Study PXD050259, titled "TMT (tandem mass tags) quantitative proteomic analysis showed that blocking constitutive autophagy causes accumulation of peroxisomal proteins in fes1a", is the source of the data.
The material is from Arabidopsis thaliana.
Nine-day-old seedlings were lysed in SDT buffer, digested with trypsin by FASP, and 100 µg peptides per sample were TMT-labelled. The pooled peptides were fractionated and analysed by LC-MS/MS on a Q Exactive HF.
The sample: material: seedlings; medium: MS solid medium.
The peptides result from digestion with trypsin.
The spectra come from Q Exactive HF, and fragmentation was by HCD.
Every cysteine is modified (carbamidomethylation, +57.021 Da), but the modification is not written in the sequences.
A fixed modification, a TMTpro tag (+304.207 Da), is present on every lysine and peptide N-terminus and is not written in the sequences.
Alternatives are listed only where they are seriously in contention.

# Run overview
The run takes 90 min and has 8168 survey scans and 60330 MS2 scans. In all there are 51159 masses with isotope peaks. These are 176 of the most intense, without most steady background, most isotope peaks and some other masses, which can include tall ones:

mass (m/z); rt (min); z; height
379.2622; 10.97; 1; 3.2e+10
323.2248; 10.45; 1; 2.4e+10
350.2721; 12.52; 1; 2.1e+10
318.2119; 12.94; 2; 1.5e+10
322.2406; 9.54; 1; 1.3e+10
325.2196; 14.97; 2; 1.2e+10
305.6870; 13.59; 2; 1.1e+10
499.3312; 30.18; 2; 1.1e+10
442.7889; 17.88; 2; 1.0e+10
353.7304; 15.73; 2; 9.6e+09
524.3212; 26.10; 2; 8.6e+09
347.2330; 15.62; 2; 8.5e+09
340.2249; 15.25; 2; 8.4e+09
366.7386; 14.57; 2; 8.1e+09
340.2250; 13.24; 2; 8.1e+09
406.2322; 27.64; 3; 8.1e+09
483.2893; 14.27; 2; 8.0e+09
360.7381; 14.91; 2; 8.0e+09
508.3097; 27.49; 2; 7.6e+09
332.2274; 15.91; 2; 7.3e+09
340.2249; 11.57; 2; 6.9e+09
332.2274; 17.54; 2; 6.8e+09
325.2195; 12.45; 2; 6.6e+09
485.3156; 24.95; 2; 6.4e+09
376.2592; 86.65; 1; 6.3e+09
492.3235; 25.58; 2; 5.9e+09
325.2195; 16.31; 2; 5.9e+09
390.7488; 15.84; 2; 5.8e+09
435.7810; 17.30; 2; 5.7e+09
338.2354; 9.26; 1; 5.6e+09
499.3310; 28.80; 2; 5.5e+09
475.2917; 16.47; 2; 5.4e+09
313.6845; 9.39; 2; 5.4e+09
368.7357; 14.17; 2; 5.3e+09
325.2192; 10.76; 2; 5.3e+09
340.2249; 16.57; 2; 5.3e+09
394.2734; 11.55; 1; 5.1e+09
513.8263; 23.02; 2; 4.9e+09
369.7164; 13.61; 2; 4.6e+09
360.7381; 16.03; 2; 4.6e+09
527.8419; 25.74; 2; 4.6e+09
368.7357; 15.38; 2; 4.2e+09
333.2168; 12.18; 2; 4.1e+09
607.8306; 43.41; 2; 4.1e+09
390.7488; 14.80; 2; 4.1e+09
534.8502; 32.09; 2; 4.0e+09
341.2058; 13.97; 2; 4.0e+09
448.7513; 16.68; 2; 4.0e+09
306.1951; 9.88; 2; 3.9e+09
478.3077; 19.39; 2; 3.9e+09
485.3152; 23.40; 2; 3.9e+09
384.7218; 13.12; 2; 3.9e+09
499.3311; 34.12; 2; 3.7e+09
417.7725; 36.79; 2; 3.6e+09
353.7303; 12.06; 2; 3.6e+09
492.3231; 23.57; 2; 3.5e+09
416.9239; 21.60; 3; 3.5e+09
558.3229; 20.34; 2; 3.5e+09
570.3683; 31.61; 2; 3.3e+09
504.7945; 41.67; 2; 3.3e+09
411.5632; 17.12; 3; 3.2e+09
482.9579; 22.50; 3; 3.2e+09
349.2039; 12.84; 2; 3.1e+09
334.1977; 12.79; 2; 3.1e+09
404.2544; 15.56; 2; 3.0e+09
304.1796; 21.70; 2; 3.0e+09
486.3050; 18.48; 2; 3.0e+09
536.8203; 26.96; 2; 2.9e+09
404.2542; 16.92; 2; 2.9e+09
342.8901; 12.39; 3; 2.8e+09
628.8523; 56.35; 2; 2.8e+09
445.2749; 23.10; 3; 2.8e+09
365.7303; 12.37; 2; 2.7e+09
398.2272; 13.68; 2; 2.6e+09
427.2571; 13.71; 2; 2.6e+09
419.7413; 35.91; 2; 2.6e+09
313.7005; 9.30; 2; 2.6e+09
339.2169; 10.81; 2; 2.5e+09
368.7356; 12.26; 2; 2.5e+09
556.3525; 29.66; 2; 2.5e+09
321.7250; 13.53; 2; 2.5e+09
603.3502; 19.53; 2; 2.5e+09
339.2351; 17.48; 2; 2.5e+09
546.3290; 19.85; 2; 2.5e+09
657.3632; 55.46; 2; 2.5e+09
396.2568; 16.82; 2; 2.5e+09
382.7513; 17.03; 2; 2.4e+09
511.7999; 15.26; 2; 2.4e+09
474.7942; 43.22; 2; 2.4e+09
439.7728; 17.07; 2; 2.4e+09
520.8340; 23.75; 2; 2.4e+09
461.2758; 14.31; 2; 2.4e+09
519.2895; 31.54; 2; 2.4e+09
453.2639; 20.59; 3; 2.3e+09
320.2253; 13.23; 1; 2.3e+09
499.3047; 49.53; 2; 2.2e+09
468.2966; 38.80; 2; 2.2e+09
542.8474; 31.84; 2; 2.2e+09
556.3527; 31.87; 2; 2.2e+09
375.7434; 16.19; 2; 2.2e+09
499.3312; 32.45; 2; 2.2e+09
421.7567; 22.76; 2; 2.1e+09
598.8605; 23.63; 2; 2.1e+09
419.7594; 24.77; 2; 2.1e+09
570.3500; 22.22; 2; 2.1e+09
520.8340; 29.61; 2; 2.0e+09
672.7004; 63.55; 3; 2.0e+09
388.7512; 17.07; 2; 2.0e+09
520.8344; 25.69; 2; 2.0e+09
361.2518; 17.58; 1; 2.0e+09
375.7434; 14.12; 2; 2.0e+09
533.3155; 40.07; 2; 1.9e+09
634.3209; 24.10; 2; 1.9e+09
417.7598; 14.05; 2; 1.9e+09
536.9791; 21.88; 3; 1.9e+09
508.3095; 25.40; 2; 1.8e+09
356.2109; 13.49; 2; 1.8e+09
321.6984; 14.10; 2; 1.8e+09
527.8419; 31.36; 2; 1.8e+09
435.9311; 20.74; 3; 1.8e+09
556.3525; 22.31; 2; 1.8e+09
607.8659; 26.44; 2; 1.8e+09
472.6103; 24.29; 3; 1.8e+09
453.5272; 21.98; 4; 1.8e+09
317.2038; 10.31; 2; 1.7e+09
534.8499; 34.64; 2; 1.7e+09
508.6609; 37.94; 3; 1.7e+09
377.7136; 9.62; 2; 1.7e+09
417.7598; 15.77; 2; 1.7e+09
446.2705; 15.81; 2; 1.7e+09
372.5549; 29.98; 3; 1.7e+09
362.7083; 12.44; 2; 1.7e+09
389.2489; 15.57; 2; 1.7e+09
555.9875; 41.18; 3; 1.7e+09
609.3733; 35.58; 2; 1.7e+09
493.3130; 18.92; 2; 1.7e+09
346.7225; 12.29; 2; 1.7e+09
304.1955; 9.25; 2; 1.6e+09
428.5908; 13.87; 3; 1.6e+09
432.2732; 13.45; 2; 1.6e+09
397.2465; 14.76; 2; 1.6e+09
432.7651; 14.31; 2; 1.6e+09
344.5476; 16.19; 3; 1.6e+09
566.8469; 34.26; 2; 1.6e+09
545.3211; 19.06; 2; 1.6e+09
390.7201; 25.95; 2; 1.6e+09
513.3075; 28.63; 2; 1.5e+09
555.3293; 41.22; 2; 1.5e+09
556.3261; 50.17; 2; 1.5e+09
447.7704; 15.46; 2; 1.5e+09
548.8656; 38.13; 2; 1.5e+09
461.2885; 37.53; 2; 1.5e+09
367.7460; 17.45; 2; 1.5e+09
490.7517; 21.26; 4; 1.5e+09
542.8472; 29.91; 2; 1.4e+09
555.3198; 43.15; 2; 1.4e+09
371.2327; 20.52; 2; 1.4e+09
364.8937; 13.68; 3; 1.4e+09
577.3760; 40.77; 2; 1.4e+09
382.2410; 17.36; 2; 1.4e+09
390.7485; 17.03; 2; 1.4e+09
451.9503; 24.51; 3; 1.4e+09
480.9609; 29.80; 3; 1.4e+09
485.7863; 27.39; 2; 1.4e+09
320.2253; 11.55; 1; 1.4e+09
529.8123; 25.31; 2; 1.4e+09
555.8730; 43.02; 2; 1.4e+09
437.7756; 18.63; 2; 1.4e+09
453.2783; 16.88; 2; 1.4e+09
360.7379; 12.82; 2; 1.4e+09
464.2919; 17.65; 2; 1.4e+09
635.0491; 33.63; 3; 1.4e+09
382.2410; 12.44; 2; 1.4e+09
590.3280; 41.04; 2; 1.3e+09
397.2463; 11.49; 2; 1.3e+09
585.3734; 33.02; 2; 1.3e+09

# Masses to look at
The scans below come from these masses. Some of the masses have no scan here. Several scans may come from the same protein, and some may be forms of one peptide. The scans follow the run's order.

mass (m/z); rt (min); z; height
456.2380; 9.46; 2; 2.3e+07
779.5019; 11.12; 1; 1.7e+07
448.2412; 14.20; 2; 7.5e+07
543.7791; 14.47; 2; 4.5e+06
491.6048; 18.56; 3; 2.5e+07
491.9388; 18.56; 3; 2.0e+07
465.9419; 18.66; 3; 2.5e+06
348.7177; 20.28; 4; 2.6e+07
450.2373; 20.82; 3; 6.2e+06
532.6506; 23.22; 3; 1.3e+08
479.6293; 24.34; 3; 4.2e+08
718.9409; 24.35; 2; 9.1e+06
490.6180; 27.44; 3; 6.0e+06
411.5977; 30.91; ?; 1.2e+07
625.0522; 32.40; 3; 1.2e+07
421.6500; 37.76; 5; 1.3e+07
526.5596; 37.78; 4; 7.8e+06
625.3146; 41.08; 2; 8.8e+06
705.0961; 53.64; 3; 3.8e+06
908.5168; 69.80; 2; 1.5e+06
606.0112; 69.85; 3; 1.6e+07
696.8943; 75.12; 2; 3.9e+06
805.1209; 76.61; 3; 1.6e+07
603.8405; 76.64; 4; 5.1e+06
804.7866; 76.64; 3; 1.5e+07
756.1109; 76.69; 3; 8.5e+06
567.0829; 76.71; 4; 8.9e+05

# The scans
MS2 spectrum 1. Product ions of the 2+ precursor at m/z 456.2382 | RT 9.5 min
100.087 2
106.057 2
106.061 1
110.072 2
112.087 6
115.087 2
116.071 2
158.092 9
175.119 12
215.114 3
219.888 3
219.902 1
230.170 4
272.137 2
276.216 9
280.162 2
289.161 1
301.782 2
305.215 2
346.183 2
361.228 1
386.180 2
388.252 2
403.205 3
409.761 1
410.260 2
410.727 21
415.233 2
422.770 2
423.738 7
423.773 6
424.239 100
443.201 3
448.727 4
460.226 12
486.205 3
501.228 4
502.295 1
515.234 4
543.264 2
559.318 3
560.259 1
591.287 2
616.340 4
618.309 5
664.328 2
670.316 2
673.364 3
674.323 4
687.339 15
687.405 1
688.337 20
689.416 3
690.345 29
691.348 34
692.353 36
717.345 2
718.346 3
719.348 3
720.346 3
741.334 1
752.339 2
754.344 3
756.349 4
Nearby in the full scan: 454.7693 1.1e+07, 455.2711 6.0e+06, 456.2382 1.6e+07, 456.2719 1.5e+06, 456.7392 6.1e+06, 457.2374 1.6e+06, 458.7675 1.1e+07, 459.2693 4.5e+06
Fragment ions: 175.119 [y1], 289.161 [y3], 346.183 [y4], 403.205 [y5], 460.226 [y6], 158.092 [y1-17], 215.114 [y2-17], 272.137 [y3-17], 386.180 [y5-17], 443.201 [y6-17], 502.295 [b3-64], 559.318 [b4-64], 616.340 [b5-64], 673.364 [b6-64], 719.348 [b6-18], 424.239 [parent-64^2+], 112.087 [imm(R-17)], 305.215 [whole tag]
Plausible peptides:
  M[+15.9949]GGGGGR	90%
From: Large ribosomal subunit protein eL24z (RPL24A, Q42347)

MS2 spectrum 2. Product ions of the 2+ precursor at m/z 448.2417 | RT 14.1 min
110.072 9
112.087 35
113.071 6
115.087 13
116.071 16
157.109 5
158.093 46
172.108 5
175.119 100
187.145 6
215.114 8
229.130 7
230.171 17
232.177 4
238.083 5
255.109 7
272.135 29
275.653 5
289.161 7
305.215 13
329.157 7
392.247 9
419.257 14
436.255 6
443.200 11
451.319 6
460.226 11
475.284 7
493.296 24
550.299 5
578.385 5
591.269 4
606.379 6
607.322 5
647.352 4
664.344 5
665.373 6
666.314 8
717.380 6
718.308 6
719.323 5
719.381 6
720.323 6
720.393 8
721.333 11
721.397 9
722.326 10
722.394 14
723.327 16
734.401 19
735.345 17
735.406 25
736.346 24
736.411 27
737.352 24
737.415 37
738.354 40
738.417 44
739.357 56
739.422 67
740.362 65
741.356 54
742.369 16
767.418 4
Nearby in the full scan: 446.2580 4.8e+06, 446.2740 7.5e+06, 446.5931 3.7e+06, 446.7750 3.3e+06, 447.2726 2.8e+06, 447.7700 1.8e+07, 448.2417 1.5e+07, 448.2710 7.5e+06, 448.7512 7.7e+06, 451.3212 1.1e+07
Against scan 1, this peptide measures about 15.99 Da lighter. Shared peaks include scan 1's y1, y3 and y6.
Fragment ions: 175.119 [y1], 289.161 [y3], 460.226 [y6], 436.255 [b1], 550.299 [b3], 607.322 [b4], 664.344 [b5], 157.109 [y1-18], 158.093 [y1-17], 215.114 [y2-17], 272.135 [y3-17], 329.157 [y4-17], 443.200 [y6-17], 112.087 [imm(R-17)], 305.215 [whole tag]
Plausible peptides:
  MGGGGGR	95%
From: Large ribosomal subunit protein eL24z (RPL24A, Q42347)

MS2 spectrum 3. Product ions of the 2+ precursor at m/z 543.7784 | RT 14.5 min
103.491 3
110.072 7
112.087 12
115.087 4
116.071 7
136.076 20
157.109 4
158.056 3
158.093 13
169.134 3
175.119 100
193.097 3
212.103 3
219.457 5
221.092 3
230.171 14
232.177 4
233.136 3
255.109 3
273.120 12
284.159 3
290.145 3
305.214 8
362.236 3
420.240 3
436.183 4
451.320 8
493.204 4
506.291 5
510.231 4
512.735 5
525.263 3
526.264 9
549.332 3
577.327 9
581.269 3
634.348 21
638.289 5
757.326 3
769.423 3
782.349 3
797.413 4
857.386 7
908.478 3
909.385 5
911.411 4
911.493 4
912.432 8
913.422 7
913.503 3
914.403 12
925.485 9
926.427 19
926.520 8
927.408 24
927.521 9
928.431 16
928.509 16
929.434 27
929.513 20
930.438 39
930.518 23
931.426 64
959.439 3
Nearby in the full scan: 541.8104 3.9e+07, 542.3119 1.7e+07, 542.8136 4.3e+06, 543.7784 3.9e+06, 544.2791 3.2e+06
Fragment ions: 175.119 [y1], 290.145 [y2], 510.231 [y4], 581.269 [y5], 638.289 [y6], 362.236 [b1], 506.291 [b3], 577.327 [b4], 634.348 [b5], 797.413 [b6], 912.432 [b7], 157.109 [y1-18], 158.093 [y1-17], 273.120 [y2-17], 436.183 [y3-17], 493.204 [y4-17], 549.332 [a4], 112.087 [imm(R-17)], 136.076 [imm(Y)], 305.214 [whole tag]
Plausible peptides:
  GSGAGYDR	99%
From: Proteasome subunit alpha type-6-B (PAA2, O81147) (or a close relative)

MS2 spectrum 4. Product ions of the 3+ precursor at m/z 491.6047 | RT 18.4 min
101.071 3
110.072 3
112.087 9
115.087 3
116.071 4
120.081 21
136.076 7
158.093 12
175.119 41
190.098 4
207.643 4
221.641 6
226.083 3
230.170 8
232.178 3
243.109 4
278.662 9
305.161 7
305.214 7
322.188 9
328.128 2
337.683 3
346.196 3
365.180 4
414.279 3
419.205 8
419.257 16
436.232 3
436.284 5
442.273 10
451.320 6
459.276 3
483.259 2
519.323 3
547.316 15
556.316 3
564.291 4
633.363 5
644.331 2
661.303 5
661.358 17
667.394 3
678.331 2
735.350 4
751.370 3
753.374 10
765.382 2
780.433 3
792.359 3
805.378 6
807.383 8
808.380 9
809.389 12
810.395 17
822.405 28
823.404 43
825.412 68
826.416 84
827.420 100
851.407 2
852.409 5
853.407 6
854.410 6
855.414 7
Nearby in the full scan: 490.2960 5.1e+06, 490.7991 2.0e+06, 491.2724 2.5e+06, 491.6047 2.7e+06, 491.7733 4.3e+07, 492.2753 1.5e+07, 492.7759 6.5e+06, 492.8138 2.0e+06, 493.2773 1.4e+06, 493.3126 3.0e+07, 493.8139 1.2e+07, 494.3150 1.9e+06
Fragment ions: 451.320 [y1], 667.394 [y3], 442.273 [b1], 221.641 [b1^2+], 556.316 [b2], 278.662 [b2^2+], 414.279 [a1], 110.072 [imm(H)], 136.076 [imm(Y)], 305.214 [whole tag]
Plausible peptides:
  HNYSSEK	65%
From: Probable inactive nicotinamidase At3g16190 (At3g16190, Q93Z51), if the peptide is right

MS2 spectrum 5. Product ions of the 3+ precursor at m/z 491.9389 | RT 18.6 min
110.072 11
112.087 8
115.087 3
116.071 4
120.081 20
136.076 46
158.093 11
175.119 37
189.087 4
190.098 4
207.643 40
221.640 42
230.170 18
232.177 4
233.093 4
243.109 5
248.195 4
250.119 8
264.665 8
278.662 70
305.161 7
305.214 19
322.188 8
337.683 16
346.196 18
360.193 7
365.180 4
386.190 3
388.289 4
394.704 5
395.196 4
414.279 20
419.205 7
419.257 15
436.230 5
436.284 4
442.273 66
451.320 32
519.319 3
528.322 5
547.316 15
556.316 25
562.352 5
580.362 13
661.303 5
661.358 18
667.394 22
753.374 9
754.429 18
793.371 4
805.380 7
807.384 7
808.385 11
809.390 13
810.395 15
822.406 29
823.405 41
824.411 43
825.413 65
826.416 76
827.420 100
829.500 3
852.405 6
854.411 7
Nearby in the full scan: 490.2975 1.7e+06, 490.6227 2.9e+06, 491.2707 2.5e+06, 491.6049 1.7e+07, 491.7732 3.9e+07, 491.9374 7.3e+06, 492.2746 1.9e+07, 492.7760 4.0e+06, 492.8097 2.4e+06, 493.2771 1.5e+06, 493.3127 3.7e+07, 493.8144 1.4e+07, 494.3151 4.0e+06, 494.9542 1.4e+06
Fragment ions: 451.320 [y1], 580.362 [y2], 667.394 [y3], 754.429 [y4], 442.273 [b1], 221.640 [b1^2+], 556.316 [b2], 278.662 [b2^2+], 360.193 [b3^2+], 562.352 [y2-18], 394.704 [b4-18^2+], 395.196 [b4-17^2+], 414.279 [a1], 528.322 [a2], 110.072 [imm(H)], 136.076 [imm(Y)], 305.214 [whole tag]
Plausible peptides:
  HNYSSEK as its M+1 isotope	98%
From: Probable inactive nicotinamidase At3g16190 (At3g16190, Q93Z51)

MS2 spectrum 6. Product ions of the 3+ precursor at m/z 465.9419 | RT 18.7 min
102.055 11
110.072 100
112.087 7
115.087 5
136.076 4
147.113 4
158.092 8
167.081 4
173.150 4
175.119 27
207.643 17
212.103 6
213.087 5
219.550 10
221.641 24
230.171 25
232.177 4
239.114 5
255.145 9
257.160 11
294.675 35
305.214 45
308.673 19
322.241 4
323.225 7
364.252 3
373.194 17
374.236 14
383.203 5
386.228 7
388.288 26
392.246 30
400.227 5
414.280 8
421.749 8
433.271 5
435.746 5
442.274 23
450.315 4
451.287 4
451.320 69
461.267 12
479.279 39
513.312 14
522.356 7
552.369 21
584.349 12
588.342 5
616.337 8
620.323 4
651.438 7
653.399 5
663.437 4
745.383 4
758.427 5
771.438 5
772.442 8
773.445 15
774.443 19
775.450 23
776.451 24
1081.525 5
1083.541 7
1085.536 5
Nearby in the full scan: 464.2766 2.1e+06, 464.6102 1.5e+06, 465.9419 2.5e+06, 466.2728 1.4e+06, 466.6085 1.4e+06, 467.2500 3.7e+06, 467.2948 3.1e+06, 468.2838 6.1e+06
Fragment ions: 451.320 [y1], 552.369 [y2], 651.438 [y3], 392.246 [b1], 479.279 [b2], 616.337 [b3], 308.673 [b3^2+], 745.383 [b4], 373.194 [b4^2+], 461.267 [b2-18], 364.252 [a1], 451.287 [a2], 588.342 [a3], 102.055 [imm(E)], 110.072 [imm(H)], 305.214 [whole tag]
Plausible peptides:
  SSHEVTK	99%
From: PHD-type domain-containing protein (At3g15120, A0A384LN22)

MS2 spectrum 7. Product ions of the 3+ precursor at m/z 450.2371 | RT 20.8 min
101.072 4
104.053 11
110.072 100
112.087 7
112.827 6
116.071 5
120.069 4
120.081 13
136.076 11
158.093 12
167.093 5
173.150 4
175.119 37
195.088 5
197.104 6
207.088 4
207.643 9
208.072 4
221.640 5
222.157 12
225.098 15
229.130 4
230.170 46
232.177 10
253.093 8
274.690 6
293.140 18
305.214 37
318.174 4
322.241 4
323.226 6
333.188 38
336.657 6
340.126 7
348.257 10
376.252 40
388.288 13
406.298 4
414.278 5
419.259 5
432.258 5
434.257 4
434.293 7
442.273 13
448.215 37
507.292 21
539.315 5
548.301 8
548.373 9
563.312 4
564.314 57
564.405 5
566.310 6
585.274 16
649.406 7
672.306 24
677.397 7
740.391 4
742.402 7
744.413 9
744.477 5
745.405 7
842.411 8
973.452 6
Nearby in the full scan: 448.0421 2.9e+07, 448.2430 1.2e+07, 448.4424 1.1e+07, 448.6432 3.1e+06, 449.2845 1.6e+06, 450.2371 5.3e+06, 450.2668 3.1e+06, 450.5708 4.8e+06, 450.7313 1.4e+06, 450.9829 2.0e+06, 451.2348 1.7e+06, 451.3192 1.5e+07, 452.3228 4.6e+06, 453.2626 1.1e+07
Fragment ions: 175.119 [y1], 333.188 [y3], 448.215 [y4], 585.274 [y5], 293.140 [y5^2+], 672.306 [y6], 336.657 [y6^2+], 842.411 [y8], 973.452 [y9], 376.252 [b1], 507.292 [b2], 564.314 [b3], 677.397 [b4], 158.093 [y1-17], 229.130 [y2-17], 348.257 [a1], 649.406 [a4], 197.104 [internal SH-28], 207.088 [internal SH-18], 225.098 [internal SH], 253.093 [internal HD], 340.126 [internal SHD], 104.053 [imm(M)], 110.072 [imm(H)], 112.087 [imm(R-17)], 305.214 [whole tag]
Plausible peptides:
  AMGISHDSAR	99%
From: Probable alpha,alpha-trehalose-phosphate synthase [UDP-forming] 9 (TPS9, Q9LRA7)

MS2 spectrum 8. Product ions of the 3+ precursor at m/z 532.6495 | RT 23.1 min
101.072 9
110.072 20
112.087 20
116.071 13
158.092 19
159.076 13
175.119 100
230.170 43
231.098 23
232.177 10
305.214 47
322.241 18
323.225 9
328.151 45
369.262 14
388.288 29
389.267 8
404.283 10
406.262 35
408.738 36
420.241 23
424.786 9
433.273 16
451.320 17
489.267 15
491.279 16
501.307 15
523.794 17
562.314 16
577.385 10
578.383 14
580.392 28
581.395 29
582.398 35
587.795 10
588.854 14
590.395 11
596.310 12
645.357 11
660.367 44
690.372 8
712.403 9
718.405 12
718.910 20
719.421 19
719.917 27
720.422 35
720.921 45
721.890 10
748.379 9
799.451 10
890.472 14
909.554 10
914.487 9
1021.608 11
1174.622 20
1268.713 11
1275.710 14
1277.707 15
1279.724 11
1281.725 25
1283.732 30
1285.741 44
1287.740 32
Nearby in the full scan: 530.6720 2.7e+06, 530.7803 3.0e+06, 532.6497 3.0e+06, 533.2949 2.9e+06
Fragment ions: 175.119 [y1], 389.267 [y4^2+], 588.854 [y8^2+], 420.241 [b1], 491.279 [b2], 562.314 [b3], 690.372 [b4], 158.092 [y1-17], 590.395 [y2-17], 101.072 [imm(Q)], 112.087 [imm(R-17)], 305.214 [whole tag]
Plausible peptides:
  DAAQEAVKR	99%
From: Large ribosomal subunit protein eL24z (RPL24A, Q42347) (or a close relative)

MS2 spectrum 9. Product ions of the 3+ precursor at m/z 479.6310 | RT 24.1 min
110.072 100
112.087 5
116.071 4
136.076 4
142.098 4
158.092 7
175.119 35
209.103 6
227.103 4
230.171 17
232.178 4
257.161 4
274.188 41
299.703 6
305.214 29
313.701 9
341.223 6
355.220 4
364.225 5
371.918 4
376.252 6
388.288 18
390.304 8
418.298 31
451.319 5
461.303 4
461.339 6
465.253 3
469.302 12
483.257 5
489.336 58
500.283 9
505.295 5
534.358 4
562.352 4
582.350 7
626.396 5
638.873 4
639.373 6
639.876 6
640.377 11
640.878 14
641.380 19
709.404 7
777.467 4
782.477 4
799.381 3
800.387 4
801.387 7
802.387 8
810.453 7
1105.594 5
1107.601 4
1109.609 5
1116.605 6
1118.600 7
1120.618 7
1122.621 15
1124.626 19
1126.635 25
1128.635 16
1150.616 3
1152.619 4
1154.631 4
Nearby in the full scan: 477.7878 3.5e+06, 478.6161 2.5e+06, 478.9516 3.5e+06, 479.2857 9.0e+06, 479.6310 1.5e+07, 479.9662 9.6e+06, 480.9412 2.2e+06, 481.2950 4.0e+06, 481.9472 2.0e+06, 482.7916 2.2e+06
Fragment ions: 175.119 [y1], 274.188 [y2], 500.283 [y4], 376.252 [b1], 505.295 [b2], 469.302 [b3^2+], 582.350 [b5^2+], 158.092 [y1-17], 257.161 [y2-17], 483.257 [y4-17], 112.087 [imm(R-17)], 305.214 [whole tag]
Plausible peptides:
  AEKPEVR	98%
From: Large ribosomal subunit protein eL24z (RPL24A, Q42347) (or a close relative)

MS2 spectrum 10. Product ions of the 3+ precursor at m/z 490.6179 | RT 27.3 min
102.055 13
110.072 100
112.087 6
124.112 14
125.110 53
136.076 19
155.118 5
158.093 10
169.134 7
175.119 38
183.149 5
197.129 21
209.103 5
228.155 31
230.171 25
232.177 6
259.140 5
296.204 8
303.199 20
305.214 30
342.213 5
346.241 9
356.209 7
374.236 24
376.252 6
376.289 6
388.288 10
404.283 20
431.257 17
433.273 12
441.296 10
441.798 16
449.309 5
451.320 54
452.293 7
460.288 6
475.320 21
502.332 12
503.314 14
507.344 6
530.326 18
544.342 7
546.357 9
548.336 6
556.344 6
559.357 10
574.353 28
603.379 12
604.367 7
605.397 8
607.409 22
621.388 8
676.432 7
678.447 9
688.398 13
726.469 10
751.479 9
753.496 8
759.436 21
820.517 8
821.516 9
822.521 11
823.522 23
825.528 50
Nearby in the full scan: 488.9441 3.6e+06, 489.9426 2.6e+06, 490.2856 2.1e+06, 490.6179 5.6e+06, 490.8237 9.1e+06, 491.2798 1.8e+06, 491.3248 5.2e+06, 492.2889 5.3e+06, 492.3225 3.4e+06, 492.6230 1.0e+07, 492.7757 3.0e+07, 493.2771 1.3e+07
Fragment ions: 175.119 [y1], 460.288 [y4], 559.357 [y5], 688.398 [y6], 759.436 [y7], 503.314 [b2], 574.353 [b3], 356.209 [b4^2+], 158.093 [y1-17], 342.213 [y3-17], 556.344 [b3-18], 475.320 [a2], 546.357 [a3], 102.055 [imm(E)], 110.072 [imm(H)], 112.087 [imm(R-17)], 305.214 [whole tag]
Plausible peptides:
  PTAHAEVTAIR	99%
From: Guanosine deaminase (GSDA, Q94BU8)

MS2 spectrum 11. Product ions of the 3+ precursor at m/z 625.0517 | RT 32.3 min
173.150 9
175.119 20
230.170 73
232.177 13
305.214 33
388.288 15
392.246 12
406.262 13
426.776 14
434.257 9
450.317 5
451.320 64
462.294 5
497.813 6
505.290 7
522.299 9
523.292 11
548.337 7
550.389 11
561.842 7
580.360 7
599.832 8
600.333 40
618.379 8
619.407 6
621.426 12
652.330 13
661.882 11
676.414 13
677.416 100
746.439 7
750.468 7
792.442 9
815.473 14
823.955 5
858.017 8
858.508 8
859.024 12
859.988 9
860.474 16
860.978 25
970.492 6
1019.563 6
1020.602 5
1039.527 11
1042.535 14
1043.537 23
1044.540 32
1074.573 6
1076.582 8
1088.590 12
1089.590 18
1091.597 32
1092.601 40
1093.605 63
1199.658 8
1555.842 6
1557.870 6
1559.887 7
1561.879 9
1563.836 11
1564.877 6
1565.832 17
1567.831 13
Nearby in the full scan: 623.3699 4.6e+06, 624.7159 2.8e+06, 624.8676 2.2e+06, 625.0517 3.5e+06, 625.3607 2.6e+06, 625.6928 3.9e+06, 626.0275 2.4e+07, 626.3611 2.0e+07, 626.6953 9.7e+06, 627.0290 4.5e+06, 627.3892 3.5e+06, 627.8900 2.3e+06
Fragment ions: 451.320 [y1], 550.389 [y2], 621.426 [y3], 750.468 [y4], 1020.602 [y7], 426.776 [b2^2+], 462.294 [b3^2+], 497.813 [b4^2+], 561.842 [b5^2+], 661.882 [b7^2+], 305.214 [whole tag]
Plausible peptides:
  KDAAQEAVK as its M+1 isotope	90%
From: Large ribosomal subunit protein eL24z (RPL24A, Q42347) (or a close relative)

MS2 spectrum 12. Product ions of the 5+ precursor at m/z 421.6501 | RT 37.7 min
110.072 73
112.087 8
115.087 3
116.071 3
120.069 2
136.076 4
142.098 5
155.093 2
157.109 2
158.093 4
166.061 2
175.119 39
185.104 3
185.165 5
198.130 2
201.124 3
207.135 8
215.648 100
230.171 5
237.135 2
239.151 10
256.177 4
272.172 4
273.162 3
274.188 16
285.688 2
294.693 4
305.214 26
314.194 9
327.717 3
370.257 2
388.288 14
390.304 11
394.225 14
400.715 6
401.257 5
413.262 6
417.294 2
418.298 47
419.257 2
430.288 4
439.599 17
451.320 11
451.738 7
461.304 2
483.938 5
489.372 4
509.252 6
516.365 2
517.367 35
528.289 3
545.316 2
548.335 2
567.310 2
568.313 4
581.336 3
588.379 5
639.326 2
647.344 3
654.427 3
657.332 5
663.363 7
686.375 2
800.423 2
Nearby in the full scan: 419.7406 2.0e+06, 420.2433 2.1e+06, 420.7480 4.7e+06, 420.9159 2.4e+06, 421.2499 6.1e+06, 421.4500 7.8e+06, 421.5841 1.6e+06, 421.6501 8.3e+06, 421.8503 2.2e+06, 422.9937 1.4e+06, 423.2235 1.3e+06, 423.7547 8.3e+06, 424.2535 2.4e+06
Fragment ions: 175.119 [y1], 430.288 [y3], 215.648 [y3^2+], 545.316 [y4], 273.162 [y4^2+], 394.225 [y6^2+], 451.738 [y7^2+], 509.252 [y8^2+], 483.938 [y9^3+], 418.298 [b1], 517.367 [b2], 654.427 [b3], 327.717 [b3^2+], 401.257 [b5^3+], 439.599 [b6^3+], 157.109 [y1-18], 158.093 [y1-17], 314.194 [y2-17], 413.262 [y3-17], 207.135 [y3-17^2+], 528.289 [y4-17], 657.332 [y5-17], 390.304 [a1], 489.372 [a2], 237.135 [internal VH], 256.177 [internal VR], 548.335 [internal KD], 663.363 [internal KDD], 800.423 [internal HKDD], 110.072 [imm(H)], 112.087 [imm(R-17)], 305.214 [whole tag]
Plausible peptides:
  LVHKDDIEDVRR as its M+1 isotope	99%
From: Calcium-dependent protein kinase 3 (CPK3, Q42479)

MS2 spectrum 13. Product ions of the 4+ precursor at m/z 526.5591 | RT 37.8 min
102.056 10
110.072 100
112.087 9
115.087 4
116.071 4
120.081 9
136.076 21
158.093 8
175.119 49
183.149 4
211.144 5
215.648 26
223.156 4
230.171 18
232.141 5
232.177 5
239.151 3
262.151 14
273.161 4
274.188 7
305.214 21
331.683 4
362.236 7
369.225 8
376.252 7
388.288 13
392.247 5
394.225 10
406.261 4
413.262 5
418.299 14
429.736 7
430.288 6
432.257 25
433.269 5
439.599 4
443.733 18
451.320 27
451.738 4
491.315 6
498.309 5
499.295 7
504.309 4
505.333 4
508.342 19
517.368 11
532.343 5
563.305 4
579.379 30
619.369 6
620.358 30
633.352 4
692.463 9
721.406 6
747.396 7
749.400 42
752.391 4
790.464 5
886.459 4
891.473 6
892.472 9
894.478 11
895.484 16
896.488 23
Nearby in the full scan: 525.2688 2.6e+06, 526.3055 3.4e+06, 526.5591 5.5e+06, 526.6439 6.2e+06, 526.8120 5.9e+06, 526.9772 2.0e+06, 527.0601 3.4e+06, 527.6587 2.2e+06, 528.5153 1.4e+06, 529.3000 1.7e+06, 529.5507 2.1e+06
Fragment ions: 175.119 [y1], 430.288 [y3], 215.648 [y3^2+], 273.161 [y4^2+], 394.225 [y6^2+], 451.738 [y7^2+], 418.299 [b1], 517.368 [b2], 439.599 [b6^3+], 158.093 [y1-17], 413.262 [y3-17], 102.056 [imm(E)], 110.072 [imm(H)], 112.087 [imm(R-17)], 305.214 [whole tag]
Plausible peptides:
  LVHKDDIEDVRR	99%
From: Calcium-dependent protein kinase 3 (CPK3, Q42479)
Apparently also in the isolation window: SVEEHLAGK (3+, m/z 526.64): 451.320 [y1], 491.315 [b2], 508.342 [y2], 579.379 [y3], 620.358 [b3], 692.463 [y4], 749.400 [b4], 886.459 [b5]

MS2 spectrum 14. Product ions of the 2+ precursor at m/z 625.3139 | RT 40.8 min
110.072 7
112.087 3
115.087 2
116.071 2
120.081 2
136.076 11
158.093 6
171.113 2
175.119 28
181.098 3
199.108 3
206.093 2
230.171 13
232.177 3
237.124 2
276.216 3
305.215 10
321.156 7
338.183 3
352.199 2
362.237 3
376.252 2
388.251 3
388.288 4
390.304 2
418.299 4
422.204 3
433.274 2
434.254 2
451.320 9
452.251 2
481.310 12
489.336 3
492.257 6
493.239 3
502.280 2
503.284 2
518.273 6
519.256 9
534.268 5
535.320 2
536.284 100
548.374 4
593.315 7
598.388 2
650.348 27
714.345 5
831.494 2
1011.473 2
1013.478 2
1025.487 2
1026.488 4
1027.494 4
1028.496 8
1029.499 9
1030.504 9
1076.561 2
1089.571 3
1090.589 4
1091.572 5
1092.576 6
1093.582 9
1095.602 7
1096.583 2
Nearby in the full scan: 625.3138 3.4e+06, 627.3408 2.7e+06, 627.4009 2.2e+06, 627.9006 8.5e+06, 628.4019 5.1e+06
Fragment ions: 175.119 [y1], 338.183 [y2], 536.284 [y4], 452.251 [b1], 714.345 [b3], 158.093 [y1-17], 321.156 [y2-17], 422.204 [y3-17], 518.273 [y4-18], 519.256 [y4-17], 535.320 [b2-64], 650.348 [b3-64], 593.315 [parent-64^2+], 171.113 [internal PT-28], 181.098 [internal PT-18], 199.108 [internal PT], 112.087 [imm(R-17)], 120.081 [imm(F)], 136.076 [imm(Y)], 305.215 [whole tag]
Plausible peptides:
  M[+15.9949]FDPTYR	90%
From: Probable plastid-lipid-associated protein 4, chloroplastic (PAP4, Q9LU85) (or a close relative)

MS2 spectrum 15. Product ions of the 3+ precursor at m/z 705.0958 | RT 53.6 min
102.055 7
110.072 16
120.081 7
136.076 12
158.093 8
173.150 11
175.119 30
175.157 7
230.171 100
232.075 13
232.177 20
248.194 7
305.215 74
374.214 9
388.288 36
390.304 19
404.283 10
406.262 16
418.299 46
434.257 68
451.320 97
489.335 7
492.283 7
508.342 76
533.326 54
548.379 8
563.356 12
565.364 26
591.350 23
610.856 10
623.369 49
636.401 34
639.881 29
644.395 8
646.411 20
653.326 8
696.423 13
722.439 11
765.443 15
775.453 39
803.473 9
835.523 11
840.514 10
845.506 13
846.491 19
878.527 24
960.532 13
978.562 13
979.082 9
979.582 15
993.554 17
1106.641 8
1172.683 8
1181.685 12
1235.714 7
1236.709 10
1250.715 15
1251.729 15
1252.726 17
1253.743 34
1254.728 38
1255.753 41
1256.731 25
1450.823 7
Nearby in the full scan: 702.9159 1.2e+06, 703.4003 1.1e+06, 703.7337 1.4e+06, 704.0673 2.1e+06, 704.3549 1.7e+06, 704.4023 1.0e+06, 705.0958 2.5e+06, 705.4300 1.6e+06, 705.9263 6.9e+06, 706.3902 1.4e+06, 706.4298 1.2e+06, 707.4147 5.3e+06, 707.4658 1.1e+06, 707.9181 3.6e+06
Fragment ions: 451.320 [y1], 508.342 [y2], 623.369 [y3], 722.439 [y4], 835.523 [y5], 840.514 [y10^2+], 434.257 [b1], 644.395 [b3], 639.881 [b6^2+], 696.423 [b7^2+], 803.473 [b9^2+], 406.262 [a1], 845.506 [internal PLKSD], 102.055 [imm(E)], 305.215 [whole tag]
Plausible peptides:
  EPLKSDLVN[+0.9840]GK	99%
From: Probable plastid-lipid-associated protein 4, chloroplastic (PAP4, Q9LU85)

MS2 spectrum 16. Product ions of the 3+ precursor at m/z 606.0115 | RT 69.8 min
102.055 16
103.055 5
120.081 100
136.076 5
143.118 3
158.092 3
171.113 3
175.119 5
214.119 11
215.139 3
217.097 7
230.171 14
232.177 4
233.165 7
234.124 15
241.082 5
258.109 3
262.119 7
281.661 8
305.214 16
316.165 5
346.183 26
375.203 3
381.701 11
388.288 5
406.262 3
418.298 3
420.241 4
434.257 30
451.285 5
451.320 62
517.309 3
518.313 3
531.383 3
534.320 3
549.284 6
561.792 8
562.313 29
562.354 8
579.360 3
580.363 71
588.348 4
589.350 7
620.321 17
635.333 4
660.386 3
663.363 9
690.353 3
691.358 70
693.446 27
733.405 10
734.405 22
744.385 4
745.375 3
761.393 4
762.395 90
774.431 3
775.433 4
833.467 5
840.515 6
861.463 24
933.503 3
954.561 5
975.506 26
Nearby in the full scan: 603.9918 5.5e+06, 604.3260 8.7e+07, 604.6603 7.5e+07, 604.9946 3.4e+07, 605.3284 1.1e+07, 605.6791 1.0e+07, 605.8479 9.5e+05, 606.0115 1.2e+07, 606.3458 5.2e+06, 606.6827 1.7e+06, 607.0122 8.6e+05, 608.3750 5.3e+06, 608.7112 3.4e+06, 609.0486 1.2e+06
Fragment ions: 451.320 [y1], 580.363 [y2], 693.446 [y3], 840.515 [y4], 954.561 [y5], 434.257 [b1], 562.313 [b2], 691.358 [b3], 762.395 [b4], 861.463 [b5], 975.506 [b6], 562.354 [y2-18], 518.313 [y6-18^2+], 744.385 [b4-18], 745.375 [b4-17], 406.262 [a1], 534.320 [a2], 663.363 [a3], 734.405 [a4], 833.467 [a5], 143.118 [internal AV-28], 171.113 [internal AV], 214.119 [internal VN], 234.124 [internal NF-28], 258.109 [internal QE], 262.119 [internal NF], 375.203 [internal NFL], 102.055 [imm(E)], 120.081 [imm(F)], 305.214 [whole tag]
Plausible peptides:
  EQEAVNFLEK as its M+1 isotope	99%
From: Proteasome subunit alpha type-6-B (PAA2, O81147) (or a close relative)

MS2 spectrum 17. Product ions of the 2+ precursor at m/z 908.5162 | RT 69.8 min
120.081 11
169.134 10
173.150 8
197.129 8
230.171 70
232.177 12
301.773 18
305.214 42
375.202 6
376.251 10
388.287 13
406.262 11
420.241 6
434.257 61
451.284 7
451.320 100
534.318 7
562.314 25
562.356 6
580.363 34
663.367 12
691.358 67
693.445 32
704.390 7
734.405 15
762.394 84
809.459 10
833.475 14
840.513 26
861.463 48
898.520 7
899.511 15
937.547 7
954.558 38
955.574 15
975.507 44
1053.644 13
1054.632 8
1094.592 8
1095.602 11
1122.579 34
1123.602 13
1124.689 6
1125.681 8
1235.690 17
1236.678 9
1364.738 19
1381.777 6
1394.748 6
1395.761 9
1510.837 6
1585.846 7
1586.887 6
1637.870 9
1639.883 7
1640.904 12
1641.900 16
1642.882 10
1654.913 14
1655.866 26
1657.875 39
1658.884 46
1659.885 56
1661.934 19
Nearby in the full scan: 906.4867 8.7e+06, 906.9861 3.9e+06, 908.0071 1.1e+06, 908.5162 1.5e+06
Fragment ions: 451.320 [y1], 580.363 [y2], 693.445 [y3], 840.513 [y4], 954.558 [y5], 1381.777 [y9], 434.257 [b1], 562.314 [b2], 691.358 [b3], 762.394 [b4], 861.463 [b5], 975.507 [b6], 1122.579 [b7], 562.356 [y2-18], 1235.690 [y8-18], 1236.678 [y8-17], 1364.738 [y9-17], 406.262 [a1], 534.318 [a2], 663.367 [a3], 734.405 [a4], 375.202 [internal NFL], 120.081 [imm(F)], 305.214 [whole tag]
Plausible peptides:
  EQEAVNFLEK as its M+1 isotope	99%
From: Proteasome subunit alpha type-6-B (PAA2, O81147) (or a close relative)

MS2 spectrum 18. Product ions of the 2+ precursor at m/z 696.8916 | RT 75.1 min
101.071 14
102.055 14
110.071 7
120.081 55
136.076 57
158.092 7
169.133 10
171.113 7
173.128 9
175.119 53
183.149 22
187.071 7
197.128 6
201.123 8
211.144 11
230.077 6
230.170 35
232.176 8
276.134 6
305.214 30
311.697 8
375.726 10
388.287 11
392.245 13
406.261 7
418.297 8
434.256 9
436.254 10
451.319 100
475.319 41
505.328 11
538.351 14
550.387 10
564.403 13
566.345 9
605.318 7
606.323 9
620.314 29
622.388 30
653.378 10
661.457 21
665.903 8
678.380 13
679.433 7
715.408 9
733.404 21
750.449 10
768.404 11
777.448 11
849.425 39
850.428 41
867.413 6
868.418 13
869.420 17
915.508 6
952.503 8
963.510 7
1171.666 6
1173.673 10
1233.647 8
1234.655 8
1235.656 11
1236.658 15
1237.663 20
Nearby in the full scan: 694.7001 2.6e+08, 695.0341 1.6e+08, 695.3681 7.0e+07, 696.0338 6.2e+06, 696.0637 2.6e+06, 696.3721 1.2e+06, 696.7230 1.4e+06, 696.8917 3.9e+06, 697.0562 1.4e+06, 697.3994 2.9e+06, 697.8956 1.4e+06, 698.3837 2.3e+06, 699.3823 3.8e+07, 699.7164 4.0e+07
Fragment ions: 175.119 [y1], 715.408 [y6], 436.254 [b1], 678.380 [b3], 777.448 [b4], 158.092 [y1-17], 102.055 [imm(E)], 305.214 [whole tag]
Plausible peptides:
  MIEVVLNDR	90%
From: Ubiquitin-like protein 5 (UBL5, Q9FGZ9)

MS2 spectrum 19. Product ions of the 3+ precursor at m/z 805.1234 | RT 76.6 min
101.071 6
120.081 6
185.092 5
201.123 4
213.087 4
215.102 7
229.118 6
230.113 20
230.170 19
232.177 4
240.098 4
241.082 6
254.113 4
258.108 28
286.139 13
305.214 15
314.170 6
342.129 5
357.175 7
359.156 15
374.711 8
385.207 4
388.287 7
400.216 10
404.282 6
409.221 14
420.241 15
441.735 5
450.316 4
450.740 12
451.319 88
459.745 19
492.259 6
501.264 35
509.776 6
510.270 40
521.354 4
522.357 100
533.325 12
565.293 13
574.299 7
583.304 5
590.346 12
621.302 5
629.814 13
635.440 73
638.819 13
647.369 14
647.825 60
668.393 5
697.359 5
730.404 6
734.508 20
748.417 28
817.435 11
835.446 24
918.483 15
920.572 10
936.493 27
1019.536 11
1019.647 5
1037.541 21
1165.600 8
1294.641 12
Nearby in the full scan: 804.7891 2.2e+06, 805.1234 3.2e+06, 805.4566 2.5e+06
Fragment ions: 451.319 [y1], 522.357 [y2], 635.440 [y3], 734.508 [y4], 920.572 [y6], 1019.647 [y7], 420.241 [b1], 533.325 [b2], 590.346 [b3], 647.369 [b4], 748.417 [b5], 835.446 [b6], 936.493 [b7], 1037.541 [b8], 1165.600 [b9], 1294.641 [b10], 730.404 [b5-18], 817.435 [b6-18], 918.483 [b7-18], 1019.536 [b8-18], 201.123 [internal EV-28], 215.102 [internal VD], 229.118 [internal EV], 230.113 [internal TQ], 240.098 [internal QE-18], 258.108 [internal QE], 286.139 [internal VDA], 314.170 [internal VVD], 357.175 [internal QEV], 359.156 [internal TQE], 385.207 [internal VVDA], 101.071 [imm(Q)], 305.214 [whole tag]
Plausible peptides:
  DLGGTSTTQEVVDAVIAK as its M+1 isotope	99%
From: Isocitrate dehydrogenase [NAD] regulatory subunit 1, mitochondrial (IDH1, Q8LFC0)

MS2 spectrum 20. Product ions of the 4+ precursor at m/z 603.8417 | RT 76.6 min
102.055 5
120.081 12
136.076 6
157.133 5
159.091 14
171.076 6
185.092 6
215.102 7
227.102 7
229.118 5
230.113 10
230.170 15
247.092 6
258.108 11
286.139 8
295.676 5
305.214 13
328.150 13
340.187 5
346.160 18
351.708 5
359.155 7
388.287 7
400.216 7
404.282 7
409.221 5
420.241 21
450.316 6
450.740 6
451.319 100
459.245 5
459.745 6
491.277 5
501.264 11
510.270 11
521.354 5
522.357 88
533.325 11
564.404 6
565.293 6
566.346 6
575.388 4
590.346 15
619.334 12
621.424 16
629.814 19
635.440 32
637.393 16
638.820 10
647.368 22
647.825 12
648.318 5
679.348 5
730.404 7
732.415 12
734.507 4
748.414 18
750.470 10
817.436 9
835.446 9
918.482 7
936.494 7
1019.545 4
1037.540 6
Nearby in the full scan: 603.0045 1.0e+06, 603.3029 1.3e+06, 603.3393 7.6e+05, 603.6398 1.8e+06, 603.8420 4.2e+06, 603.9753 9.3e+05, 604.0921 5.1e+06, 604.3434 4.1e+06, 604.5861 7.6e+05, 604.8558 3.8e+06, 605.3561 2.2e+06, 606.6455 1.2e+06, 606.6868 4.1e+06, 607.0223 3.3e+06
Fragment ions: 451.319 [y1], 522.357 [y2], 635.440 [y3], 734.507 [y4], 420.241 [b1], 533.325 [b2], 590.346 [b3], 647.368 [b4], 748.414 [b5], 835.446 [b6], 936.494 [b7], 1037.540 [b8], 730.404 [b5-18], 817.436 [b6-18], 918.482 [b7-18], 215.102 [internal VD], 229.118 [internal EV], 230.113 [internal TQ], 258.108 [internal QE], 286.139 [internal VDA], 359.155 [internal TQE], 102.055 [imm(E)], 305.214 [whole tag]
Plausible peptides:
  DLGGTSTTQEVVDAVIAK	99%
From: Isocitrate dehydrogenase [NAD] regulatory subunit 1, mitochondrial (IDH1, Q8LFC0)

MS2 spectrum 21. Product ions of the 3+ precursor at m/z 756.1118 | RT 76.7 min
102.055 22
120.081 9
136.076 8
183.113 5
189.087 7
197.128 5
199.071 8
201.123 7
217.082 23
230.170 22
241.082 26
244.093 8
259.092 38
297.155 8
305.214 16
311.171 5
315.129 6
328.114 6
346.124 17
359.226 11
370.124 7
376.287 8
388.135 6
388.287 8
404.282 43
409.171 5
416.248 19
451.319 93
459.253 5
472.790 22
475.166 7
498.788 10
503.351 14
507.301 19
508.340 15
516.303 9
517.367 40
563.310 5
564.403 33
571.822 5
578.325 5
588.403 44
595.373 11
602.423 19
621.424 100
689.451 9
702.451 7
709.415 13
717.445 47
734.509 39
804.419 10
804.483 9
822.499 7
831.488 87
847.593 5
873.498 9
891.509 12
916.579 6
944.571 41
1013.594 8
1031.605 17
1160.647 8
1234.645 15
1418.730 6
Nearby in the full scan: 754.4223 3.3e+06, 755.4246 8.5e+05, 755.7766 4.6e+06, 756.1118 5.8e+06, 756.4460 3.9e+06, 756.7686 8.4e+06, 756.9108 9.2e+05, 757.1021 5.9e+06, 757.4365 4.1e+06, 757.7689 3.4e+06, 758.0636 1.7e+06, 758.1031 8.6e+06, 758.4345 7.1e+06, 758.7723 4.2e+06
Fragment ions: 451.319 [y1], 564.403 [y2], 621.424 [y3], 734.509 [y4], 847.593 [y5], 404.282 [b1], 517.367 [b2], 588.403 [b3], 717.445 [b4], 831.488 [b5], 944.571 [b6], 1031.605 [b7], 1160.647 [b8], 1418.730 [b10], 709.415 [y10-17^2+], 1013.594 [b7-18], 376.287 [a1], 689.451 [a4], 916.579 [a6], 183.113 [internal LS-18], 189.087 [internal SE-28], 199.071 [internal SE-18], 201.123 [internal LS], 217.082 [internal SE], 241.082 [internal EE-18], 244.093 [internal EN], 259.092 [internal EE], 315.129 [internal AEN], 328.114 [internal SEE-18], 346.124 [internal SEE], 370.124 [internal EEE-18], 388.135 [internal EEE], 475.166 [internal SEEE], 102.055 [imm(E)], 305.214 [whole tag]
Plausible peptides:
  VIAENLSEEEIIGLK as its M+1 isotope	99%
From: Calcium-dependent protein kinase 3 (CPK3, Q42479)

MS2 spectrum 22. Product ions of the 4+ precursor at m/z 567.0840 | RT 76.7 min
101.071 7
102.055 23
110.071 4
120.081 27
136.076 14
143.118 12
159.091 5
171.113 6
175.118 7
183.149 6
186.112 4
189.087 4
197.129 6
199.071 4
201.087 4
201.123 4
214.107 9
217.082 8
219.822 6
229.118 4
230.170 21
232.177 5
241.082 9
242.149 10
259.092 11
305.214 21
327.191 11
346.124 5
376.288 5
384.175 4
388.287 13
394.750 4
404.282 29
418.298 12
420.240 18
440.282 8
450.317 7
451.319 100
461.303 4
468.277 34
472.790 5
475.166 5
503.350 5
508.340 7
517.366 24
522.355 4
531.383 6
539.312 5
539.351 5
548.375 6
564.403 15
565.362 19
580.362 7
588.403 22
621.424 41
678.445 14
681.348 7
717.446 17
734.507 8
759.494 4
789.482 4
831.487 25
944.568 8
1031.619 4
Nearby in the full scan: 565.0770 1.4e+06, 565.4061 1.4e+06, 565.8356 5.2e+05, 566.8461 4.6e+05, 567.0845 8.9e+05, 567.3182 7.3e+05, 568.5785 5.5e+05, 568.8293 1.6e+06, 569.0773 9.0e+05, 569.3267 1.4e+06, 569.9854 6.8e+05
Fragment ions: 451.319 [y1], 564.403 [y2], 621.424 [y3], 734.507 [y4], 404.282 [b1], 517.366 [b2], 588.403 [b3], 717.446 [b4], 831.487 [b5], 944.568 [b6], 376.288 [a1], 346.124 [internal SEE], 475.166 [internal SEEE], 102.055 [imm(E)], 305.214 [whole tag]
Plausible peptides:
  VIAENLSEEEIIGLK	99%
From: Calcium-dependent protein kinase 3 (CPK3, Q42479)

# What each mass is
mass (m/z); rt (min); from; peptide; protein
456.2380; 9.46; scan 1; M[+15.9949]GGGGGR; RPL24A
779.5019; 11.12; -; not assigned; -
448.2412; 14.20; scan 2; MGGGGGR; RPL24A
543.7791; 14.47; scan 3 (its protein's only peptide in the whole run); GSGAGYDR; PAA2 (or a close relative) (rests on one peptide)
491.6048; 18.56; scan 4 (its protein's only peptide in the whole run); HNYSSEK (uncertain); At3g16190, if the peptide is right (rests on one peptide)
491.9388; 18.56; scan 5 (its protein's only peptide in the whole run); HNYSSEK as its M+1 isotope; At3g16190 (rests on one peptide)
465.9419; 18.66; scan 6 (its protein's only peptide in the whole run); SSHEVTK; PHD-type domain-containing protein (A0A384LN22) (rests on one peptide)
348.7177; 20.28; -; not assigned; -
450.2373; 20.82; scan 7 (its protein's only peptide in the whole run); AMGISHDSAR; TPS9 (rests on one peptide)
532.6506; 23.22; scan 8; DAAQEAVKR; RPL24A (or a close relative)
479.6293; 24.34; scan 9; AEKPEVR; RPL24A (or a close relative)
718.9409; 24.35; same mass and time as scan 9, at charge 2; AEKPEVR; RPL24A (or a close relative)
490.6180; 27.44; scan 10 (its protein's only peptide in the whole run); PTAHAEVTAIR; GSDA (rests on one peptide)
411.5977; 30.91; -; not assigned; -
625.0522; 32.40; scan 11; KDAAQEAVK as its M+1 isotope; RPL24A (or a close relative)
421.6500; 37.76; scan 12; LVHKDDIEDVRR as its M+1 isotope; CPK3
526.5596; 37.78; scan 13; LVHKDDIEDVRR; CPK3
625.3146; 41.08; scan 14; M[+15.9949]FDPTYR; PAP4 (or a close relative)
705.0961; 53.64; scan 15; EPLKSDLVN[+0.9840]GK; PAP4
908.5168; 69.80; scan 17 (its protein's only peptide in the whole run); EQEAVNFLEK as its M+1 isotope; PAA2 (or a close relative) (rests on one peptide)
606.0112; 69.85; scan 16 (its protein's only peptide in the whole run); EQEAVNFLEK as its M+1 isotope; PAA2 (or a close relative) (rests on one peptide)
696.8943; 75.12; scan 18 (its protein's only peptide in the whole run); MIEVVLNDR; UBL5 (rests on one peptide)
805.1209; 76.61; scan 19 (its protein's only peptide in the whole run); DLGGTSTTQEVVDAVIAK as its M+1 isotope; IDH1 (rests on one peptide)
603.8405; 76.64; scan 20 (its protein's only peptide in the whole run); DLGGTSTTQEVVDAVIAK; IDH1 (rests on one peptide)
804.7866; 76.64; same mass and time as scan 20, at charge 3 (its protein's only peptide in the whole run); DLGGTSTTQEVVDAVIAK; IDH1 (rests on one peptide)
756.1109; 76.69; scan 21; VIAENLSEEEIIGLK as its M+1 isotope; CPK3
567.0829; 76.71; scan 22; VIAENLSEEEIIGLK; CPK3

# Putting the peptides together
- Scans 1, 2, 8, 9 and 11: 4 peptides of Large ribosomal subunit protein eL24z (RPL24A, Q42347). These scans cover residues 63-72, 98-104 and 157-163 of its 164 residues. 3 of the peptides could also come from a close relative.
- Scans 3, 16 and 17: 2 peptides of Proteasome subunit alpha type-6-B (PAA2, O81147). These scans cover residues 4-11 and 172-181 of its 246 residues. Each could also come from a close relative.
- Scans 12, 13, 21 and 22: 2 peptides of Calcium-dependent protein kinase 3 (CPK3, Q42479). These scans cover residues 114-125 and 371-385 of its 529 residues.
- Scans 14 and 15: 2 peptides of Probable plastid-lipid-associated protein 4, chloroplastic (PAP4, Q9LU85). These scans cover residues 114-124 and 233-239 of its 242 residues. 1 of the peptides could also come from a close relative.